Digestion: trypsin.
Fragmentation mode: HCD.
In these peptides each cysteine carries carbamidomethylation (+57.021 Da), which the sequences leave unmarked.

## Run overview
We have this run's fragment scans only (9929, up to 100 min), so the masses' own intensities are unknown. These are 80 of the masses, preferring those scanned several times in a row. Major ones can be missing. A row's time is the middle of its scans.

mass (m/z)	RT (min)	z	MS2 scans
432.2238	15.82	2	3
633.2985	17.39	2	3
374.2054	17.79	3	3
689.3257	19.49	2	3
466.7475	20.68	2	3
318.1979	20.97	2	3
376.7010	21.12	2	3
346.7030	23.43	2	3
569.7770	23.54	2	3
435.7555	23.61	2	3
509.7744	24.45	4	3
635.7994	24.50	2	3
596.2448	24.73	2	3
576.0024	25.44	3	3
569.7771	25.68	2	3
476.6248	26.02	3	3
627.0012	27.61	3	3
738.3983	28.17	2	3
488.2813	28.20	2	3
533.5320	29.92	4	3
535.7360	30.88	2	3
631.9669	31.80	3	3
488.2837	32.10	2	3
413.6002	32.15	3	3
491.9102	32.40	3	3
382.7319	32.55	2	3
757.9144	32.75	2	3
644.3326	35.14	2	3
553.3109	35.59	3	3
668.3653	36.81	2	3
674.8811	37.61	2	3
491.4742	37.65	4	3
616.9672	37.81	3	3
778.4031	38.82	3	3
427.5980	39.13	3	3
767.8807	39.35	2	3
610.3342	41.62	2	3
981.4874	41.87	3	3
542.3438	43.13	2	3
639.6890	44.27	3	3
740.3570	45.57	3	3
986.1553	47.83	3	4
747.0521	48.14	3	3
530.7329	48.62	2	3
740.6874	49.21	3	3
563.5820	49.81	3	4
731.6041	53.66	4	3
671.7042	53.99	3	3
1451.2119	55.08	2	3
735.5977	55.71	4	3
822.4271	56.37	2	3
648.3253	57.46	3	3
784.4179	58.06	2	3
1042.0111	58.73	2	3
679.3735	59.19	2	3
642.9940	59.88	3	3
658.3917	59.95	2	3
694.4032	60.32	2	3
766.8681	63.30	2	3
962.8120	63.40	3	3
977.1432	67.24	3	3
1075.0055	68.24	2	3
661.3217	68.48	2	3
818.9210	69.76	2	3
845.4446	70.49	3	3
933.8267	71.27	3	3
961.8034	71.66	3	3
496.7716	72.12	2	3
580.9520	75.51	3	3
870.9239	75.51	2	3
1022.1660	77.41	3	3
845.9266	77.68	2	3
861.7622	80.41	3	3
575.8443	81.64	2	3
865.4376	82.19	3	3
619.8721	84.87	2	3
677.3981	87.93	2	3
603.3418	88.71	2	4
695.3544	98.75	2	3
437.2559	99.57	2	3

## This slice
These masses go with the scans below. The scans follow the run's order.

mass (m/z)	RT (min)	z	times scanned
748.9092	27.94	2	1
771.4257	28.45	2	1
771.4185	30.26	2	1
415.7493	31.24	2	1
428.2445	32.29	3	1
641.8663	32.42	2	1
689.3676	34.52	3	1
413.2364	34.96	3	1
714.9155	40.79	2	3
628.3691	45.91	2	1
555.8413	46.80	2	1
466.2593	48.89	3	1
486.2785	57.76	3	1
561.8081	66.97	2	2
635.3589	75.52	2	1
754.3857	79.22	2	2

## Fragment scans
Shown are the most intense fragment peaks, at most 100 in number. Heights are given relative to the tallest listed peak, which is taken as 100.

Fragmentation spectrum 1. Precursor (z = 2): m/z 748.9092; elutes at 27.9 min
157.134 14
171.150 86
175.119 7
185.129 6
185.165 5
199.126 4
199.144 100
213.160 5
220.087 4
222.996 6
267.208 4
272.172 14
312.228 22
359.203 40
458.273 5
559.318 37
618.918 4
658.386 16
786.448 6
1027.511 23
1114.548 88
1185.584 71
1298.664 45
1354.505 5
Potential peptides:
1) VVLASN(-17.03)GSQVTVSPR | leaning
Assigned peaks:
ion	m/z
internal LA-CO	157.13
a2	171.15
y1	175.12
internal LA	185.13
internal VL-CO	185.17
b2	199.14
internal VL	213.16
y2	272.17
b3	312.23
y3	359.20
y4	458.27
y5	559.32
y6	658.39
y7	786.45
y10	1027.51
y11	1114.55
y12	1185.58
y13	1298.66

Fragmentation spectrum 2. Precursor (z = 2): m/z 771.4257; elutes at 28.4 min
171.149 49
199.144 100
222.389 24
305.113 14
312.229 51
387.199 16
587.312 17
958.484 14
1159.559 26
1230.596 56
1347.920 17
Potential peptides:
1) VVLASNGSQVTVS(+27.99)PR | doubtful
Assigned peaks:
ion	m/z
a2	171.15
b2	199.14
b3	312.23
y3	387.20
y5	587.31
y9	958.48
y11	1159.56
y12	1230.60

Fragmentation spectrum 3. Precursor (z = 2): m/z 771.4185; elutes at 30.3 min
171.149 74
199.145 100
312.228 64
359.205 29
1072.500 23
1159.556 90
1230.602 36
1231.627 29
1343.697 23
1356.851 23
Potential peptides:
1) VVLAS(+27.99)NGSQVTVSPR | doubtful
2) VVLASNGS(+27.99)QVTVSPR | doubtful
3) VVLASNGSQVT(+27.99)VSPR | doubtful
Too few site-determining ions to place the modification firmly.
Assigned peaks under the best match:
ion	m/z
a2	171.15
b2	199.15
b3	312.23
y3	359.21
y11	1159.56
y12	1230.60
y13	1343.70

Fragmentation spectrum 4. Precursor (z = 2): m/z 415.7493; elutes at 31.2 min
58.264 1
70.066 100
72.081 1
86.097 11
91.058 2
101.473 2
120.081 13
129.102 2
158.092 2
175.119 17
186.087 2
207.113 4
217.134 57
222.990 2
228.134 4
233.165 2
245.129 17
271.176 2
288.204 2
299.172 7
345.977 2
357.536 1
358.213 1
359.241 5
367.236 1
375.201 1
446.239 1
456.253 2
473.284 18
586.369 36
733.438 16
Potential peptides:
1) PFLNALR | confident
Assigned peaks:
ion	m/z
imm(P)	70.07
imm(L/I)	86.10
imm(F)	120.08
y1-NH3	158.09
y1	175.12
internal NA	186.09
a2	217.13
internal LN	228.13
b2	245.13
y2-NH3	271.18
y2	288.20
internal LNA	299.17
b3	358.21
y3	359.24
internal FLN	375.20
internal FLNA	446.24
y4-NH3	456.25
y4	473.28
y5	586.37
y6	733.44

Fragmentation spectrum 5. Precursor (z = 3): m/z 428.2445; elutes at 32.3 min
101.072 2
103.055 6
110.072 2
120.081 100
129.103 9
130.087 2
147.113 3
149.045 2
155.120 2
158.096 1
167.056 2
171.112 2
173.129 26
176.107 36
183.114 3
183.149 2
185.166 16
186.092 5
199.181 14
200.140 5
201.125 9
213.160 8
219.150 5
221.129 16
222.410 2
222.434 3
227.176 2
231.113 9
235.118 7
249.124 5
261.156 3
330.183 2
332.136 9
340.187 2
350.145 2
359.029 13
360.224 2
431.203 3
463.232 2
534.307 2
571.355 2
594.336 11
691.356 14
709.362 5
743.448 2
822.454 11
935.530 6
Potential peptides:
1) FTVLIS(+27.99)PHVNK | fairly confident
Assigned peaks:
ion	m/z
imm(H)	110.07
imm(F)	120.08
y1-H2O	129.10
y1-NH3	130.09
y1	147.11
internal TV-CO	173.13
internal TV-H2O	183.11
internal VL-CO	185.17
internal LI-CO	199.18
internal TV	201.13
internal VL	213.16
a2	221.13
internal LI	227.18
b2-H2O	231.11
internal PH	235.12
b2	249.12
y2	261.16
b3-H2O	330.18
internal S(+27.99)PH-H2O	332.14
internal S(+27.99)PH	350.15
y3	360.22
internal IS(+27.99)PH	463.23
y5	594.34
y6-H2O	691.36
y6	709.36
y7	822.45
y8	935.53

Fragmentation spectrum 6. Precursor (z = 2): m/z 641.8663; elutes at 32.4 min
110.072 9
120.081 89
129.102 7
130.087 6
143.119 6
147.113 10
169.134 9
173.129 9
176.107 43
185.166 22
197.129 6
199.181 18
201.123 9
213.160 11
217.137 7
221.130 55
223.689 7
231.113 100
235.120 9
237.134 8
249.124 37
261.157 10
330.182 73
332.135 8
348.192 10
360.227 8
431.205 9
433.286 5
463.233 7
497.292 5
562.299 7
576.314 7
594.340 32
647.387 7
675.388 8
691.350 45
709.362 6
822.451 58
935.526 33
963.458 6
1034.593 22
Same neutral mass as scan 5, in a different charge state and at about the same time. Recurring here: that scan's b2, y1, y2, y3, y5, y6, y7 and y8.
Potential peptides:
1) FTVLIS(+27.99)PHVNK | fairly confident
Assigned peaks:
ion	m/z
imm(H)	110.07
imm(F)	120.08
y1-H2O	129.10
y1-NH3	130.09
y1	147.11
internal TV-CO	173.13
internal VL-CO	185.17
internal TV	201.12
internal VL	213.16
a2	221.13
b2-H2O	231.11
internal PH	235.12
internal HV	237.13
b2	249.12
y2	261.16
b3-H2O	330.18
b3	348.19
y3	360.23
internal IS(+27.99)PH	463.23
y4	497.29
y5	594.34
y6-H2O	691.35
y6	709.36
y7	822.45
y8	935.53
y9	1034.59

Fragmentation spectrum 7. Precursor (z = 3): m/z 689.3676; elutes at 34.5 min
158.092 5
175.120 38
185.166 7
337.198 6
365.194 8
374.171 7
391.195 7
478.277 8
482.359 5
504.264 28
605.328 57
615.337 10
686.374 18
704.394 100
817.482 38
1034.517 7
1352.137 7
Potential peptides:
1) GVAHIHASFNNTIVTITDR | confident
Assigned peaks:
ion	m/z
y1-NH3	158.09
y1	175.12
a4	337.20
b4	365.19
y3-NH3	374.17
y3	391.20
b5	478.28
y5	605.33
b6	615.34
b7	686.37
y6	704.39
y7	817.48
b10	1034.52

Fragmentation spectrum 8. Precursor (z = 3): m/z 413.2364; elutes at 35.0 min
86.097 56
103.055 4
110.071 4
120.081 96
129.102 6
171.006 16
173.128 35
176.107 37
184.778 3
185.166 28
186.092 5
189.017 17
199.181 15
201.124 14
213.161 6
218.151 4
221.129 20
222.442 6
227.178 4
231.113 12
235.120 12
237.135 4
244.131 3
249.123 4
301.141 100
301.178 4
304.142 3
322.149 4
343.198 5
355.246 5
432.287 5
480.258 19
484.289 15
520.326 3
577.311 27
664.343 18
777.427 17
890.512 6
Against scan 5, this peptide measures about 45.02 Da lighter. Recurring here: that scan's b2. Shifted by that mass: that scan's y6 to 664.34, y7 to 777.43, y8 to 890.51.
Potential peptides:
1) FTVLISPHVN(-17.03)K | leaning
Assigned peaks:
ion	m/z
imm(L/I)	86.10
imm(H)	110.07
imm(F)	120.08
y1-H2O	129.10
internal TV-CO	173.13
internal VL-CO	185.17
internal LI-CO	199.18
internal TV	201.12
internal VL	213.16
a2	221.13
internal LI	227.18
b2-H2O	231.11
internal PH	235.12
internal HV	237.14
y2	244.13
b2	249.12
internal SPH-H2O	304.14
internal SPH	322.15
y3	343.20
y4	480.26
y5	577.31
y6	664.34
y7	777.43
y8	890.51

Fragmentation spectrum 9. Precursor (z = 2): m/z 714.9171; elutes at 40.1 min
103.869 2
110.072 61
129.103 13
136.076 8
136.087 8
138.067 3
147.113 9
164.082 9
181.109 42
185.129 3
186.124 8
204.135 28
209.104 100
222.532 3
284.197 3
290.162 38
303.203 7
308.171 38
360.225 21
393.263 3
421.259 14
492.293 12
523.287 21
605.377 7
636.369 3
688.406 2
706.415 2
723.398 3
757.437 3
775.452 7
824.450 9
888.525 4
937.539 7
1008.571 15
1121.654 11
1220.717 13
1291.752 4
Potential peptides:
1) HAVIALTSIYGVGK | confident
Assigned peaks:
ion	m/z
imm(H)	110.07
y1-H2O	129.10
imm(Y)	136.08
y1	147.11
a2	181.11
internal IA	185.13
y2-H2O	186.12
y2	204.14
b2	209.10
internal AVI	284.20
b3-H2O	290.16
y3	303.20
b3	308.17
y4	360.23
a4	393.26
b4	421.26
b5	492.29
y5	523.29
b6	605.38
y6	636.37
b7-H2O	688.41
b7	706.42
y7	723.40
b8-H2O	775.45
y8	824.45
b9-H2O	888.53
y9	937.54
y10	1008.57
y11	1121.65
y12	1220.72
y13	1291.75

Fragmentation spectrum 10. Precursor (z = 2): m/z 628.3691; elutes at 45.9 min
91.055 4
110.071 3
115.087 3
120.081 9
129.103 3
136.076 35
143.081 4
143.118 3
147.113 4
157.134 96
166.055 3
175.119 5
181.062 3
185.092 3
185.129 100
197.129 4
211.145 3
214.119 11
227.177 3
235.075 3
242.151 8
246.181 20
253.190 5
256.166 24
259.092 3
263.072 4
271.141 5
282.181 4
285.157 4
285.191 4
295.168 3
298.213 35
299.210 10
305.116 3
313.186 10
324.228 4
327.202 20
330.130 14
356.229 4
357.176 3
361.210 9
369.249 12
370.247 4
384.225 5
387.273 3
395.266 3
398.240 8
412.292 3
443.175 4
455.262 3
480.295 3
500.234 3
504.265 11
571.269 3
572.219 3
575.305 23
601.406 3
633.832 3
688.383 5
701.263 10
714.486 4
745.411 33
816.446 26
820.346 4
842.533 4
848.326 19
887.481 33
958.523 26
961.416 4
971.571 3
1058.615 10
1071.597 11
Potential peptides:
1) AILAAAGIAE(+14.02)DVK | fairly confident
Assigned peaks:
ion	m/z
internal AA-CO	115.09
y1-H2O	129.10
internal AA	143.08
y1	147.11
a2	157.13
b2	185.13
internal AAA	214.12
internal IL	227.18
internal AGI	242.15
y2	246.18
internal LAA	256.17
internal E(+14.02)D	259.09
internal AAAG	271.14
b3	298.21
internal AAGI	313.19
internal LAAA	327.20
internal AE(+14.02)D	330.13
y3	361.21
b4	369.25
y4	504.27
y5	575.31
y6	688.38
y7	745.41
y8	816.45
y9	887.48
y10	958.52
y11	1071.60

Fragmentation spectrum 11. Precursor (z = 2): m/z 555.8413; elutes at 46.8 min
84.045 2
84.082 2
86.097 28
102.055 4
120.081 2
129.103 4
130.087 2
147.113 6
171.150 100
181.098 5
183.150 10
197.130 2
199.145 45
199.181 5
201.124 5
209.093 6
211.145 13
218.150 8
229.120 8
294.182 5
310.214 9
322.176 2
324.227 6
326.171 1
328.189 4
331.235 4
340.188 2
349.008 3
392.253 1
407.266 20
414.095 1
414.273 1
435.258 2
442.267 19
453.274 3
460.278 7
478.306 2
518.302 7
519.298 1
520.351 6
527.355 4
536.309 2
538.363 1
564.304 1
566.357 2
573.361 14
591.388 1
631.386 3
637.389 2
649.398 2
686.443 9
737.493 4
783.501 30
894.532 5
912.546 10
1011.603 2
Potential peptides:
1) VVEPLIT(+27.99)LAK | fairly confident
Assigned peaks:
ion	m/z
imm(E-H2O)	84.05
imm(K-NH3)	84.08
imm(L/I)	86.10
imm(E)	102.06
y1-H2O	129.10
y1-NH3	130.09
y1	147.11
a2	171.15
internal PL-CO	183.15
b2	199.15
y2-NH3	201.12
internal PL	211.15
y2	218.15
internal VE	229.12
internal EPL-H2O	322.18
internal PLI	324.23
internal VEP	326.17
b3	328.19
y3	331.24
internal EPL	340.19
y7++	392.25
y4-H2O	442.27
internal EPLI	453.27
y4	460.28
internal PLIT(+27.99)L	566.36
y5	573.36
internal PLIT(+27.99)LA	637.39
y6	686.44
y7	783.50
y8-H2O	894.53
y8	912.55
y9	1011.60

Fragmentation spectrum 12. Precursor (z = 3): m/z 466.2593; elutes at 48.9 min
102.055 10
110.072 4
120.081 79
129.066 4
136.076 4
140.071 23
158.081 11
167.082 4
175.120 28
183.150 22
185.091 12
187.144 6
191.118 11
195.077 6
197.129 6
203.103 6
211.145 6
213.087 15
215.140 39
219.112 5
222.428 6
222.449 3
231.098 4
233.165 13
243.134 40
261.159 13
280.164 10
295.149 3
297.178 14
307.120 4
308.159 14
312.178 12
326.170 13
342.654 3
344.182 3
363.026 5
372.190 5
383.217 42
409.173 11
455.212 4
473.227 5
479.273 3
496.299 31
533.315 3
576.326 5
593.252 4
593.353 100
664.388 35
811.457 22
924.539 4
Potential peptides:
1) ETLEIFAPLAHR | confident
Assigned peaks:
ion	m/z
a1	102.06
imm(H)	110.07
imm(F)	120.08
y1	175.12
internal PL-CO	183.15
internal TL-CO	187.14
internal FA-CO	191.12
internal TL-H2O	197.13
a2	203.10
internal PL	211.15
b2-H2O	213.09
internal TL	215.14
internal FA	219.11
b2	231.10
internal IF-CO	233.17
internal LE	243.13
internal IF	261.16
y2-NH3	295.15
y5++	297.18
y2	312.18
b3-H2O	326.17
b3	344.18
y3	383.22
b4-H2O	455.21
b4	473.23
y4-NH3	479.27
y4	496.30
y5-NH3	576.33
y5	593.35
y6	664.39
y7	811.46
y8	924.54

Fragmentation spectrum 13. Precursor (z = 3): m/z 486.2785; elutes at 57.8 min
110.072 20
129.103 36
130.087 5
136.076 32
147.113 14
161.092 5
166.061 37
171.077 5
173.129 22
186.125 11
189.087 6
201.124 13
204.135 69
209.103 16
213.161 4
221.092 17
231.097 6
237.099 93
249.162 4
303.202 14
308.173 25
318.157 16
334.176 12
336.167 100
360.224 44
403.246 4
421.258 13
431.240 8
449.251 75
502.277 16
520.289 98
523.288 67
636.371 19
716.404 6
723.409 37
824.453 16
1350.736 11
Against scan 9, the neutral mass is about 27.99 Da heavier. Shared peaks include scan 9's y1, y2, y3, y4, y5, y6, y7 and y8. Moved by the same mass: scan 9's b2 to 237.10, b3 to 336.17, b4 to 449.25, b5 to 520.29.
Potential peptides:
1) (+27.99)-HAVIALTSIYGVGK | fairly confident
Assigned peaks:
ion	m/z
imm(H)	110.07
y1-H2O	129.10
y1-NH3	130.09
imm(Y)	136.08
y1	147.11
internal TS-CO	161.09
b1	166.06
internal TS-H2O	171.08
internal SI-CO	173.13
y2-H2O	186.13
internal TS	189.09
internal SI	201.12
y2	204.14
a2	209.10
internal VI	213.16
internal YG	221.09
b2	237.10
y3	303.20
a3	308.17
b3-H2O	318.16
internal IYG	334.18
b3	336.17
y4	360.22
a4	421.26
b4-H2O	431.24
b4	449.25
b5-H2O	502.28
b5	520.29
y5	523.29
y6	636.37
b7-H2O	716.40
y7	723.41
y8	824.45

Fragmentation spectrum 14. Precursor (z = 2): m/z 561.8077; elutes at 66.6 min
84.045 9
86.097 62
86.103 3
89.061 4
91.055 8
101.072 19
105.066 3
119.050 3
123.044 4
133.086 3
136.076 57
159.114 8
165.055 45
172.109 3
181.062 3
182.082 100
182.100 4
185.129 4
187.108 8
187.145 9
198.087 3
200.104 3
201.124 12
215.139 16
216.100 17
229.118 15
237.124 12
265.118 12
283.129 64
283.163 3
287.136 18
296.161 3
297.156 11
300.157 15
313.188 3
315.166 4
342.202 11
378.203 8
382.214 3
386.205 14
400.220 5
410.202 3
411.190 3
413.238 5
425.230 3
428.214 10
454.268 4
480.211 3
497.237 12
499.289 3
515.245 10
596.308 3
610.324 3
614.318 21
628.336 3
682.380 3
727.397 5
Potential peptides:
1) VSQALDILTY | confident
Assigned peaks:
ion	m/z
imm(Q-NH3)	84.05
imm(L/I)	86.10
imm(Q)	101.07
imm(Y)	136.08
a2	159.11
internal QA-CO	172.11
y1	182.08
internal AL	185.13
b2	187.11
internal LT-CO	187.15
internal SQ-H2O	198.09
internal QA	200.10
internal LD-CO	201.12
internal LT	215.14
internal SQ	216.10
internal LD	229.12
y2-H2O	265.12
y2	283.13
internal SQA	287.14
b3-H2O	297.16
internal ALD	300.16
internal QAL	313.19
b3	315.17
internal LDI	342.20
y3-H2O	378.20
b4	386.21
internal SQAL	400.22
internal ALDI	413.24
internal QALD	428.21
b5	499.29
b6-H2O	596.31
b6	614.32
b7	727.40

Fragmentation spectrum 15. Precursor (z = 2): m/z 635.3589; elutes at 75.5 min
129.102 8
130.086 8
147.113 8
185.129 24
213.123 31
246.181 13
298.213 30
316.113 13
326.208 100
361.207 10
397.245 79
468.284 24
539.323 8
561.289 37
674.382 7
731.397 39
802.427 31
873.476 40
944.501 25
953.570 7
Against scan 10, the neutral mass is about 13.98 Da heavier. Recurring here: that scan's y1, y2 and y3.
Potential peptides:
1) (+27.99)-AILAAAGIAEDVK | fairly confident
Assigned peaks:
ion	m/z
y1-H2O	129.10
y1-NH3	130.09
y1	147.11
a2	185.13
b2	213.12
y2	246.18
a3	298.21
internal AED	316.11
b3	326.21
y3	361.21
b4	397.25
b5	468.28
b6	539.32
y5	561.29
y6	674.38
y7	731.40
y8	802.43
y9	873.48
y10	944.50

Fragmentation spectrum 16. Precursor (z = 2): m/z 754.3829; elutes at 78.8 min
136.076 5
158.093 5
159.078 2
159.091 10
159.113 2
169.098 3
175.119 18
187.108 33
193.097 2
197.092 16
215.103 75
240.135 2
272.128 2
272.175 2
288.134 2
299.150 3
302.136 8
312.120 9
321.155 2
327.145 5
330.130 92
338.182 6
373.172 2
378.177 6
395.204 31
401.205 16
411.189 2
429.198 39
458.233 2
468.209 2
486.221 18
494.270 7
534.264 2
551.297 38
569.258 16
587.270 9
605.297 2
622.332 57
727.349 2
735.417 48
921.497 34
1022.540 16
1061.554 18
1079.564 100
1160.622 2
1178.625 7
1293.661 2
Potential peptides:
1) N(+0.98)VDVGTWIAGVGYR | confident
Assigned peaks:
ion	m/z
imm(Y)	136.08
y1-NH3	158.09
internal GT	159.08
imm(W)	159.09
y1	175.12
a2	187.11
b2-H2O	197.09
b2	215.10
internal TW	288.13
a3	302.14
b3-H2O	312.12
y2-NH3	321.16
b3	330.13
y2	338.18
internal DVGT	373.17
y3-NH3	378.18
y3	395.20
a4	401.21
b4-H2O	411.19
b4	429.20
b5-H2O	468.21
b5	486.22
y4	494.27
y5-NH3	534.26
y5	551.30
b6-H2O	569.26
b6	587.27
y6	622.33
y7	735.42
y8	921.50
y9	1022.54
y10-H2O	1061.55
y10	1079.56
y11-H2O	1160.62
y11	1178.63
y12	1293.66

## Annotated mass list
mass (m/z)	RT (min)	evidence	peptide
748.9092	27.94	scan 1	VVLASN(-17.03)GSQVTVSPR (uncertain)
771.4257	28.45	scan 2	VVLASNGSQVTVS(+27.99)PR (only a guess)
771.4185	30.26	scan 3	VVLAS(+27.99)NGSQVTVSPR (only a guess)
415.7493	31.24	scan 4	PFLNALR
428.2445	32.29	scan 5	FTVLIS(+27.99)PHVNK
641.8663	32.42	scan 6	FTVLIS(+27.99)PHVNK
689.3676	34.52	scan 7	GVAHIHASFNNTIVTITDR
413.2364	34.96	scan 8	FTVLISPHVN(-17.03)K (uncertain)
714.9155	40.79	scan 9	HAVIALTSIYGVGK
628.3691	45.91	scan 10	AILAAAGIAE(+14.02)DVK
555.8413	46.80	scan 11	VVEPLIT(+27.99)LAK
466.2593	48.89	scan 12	ETLEIFAPLAHR
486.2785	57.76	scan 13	(+27.99)-HAVIALTSIYGVGK
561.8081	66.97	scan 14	VSQALDILTY
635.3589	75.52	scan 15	(+27.99)-AILAAAGIAEDVK
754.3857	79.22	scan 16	N(+0.98)VDVGTWIAGVGYR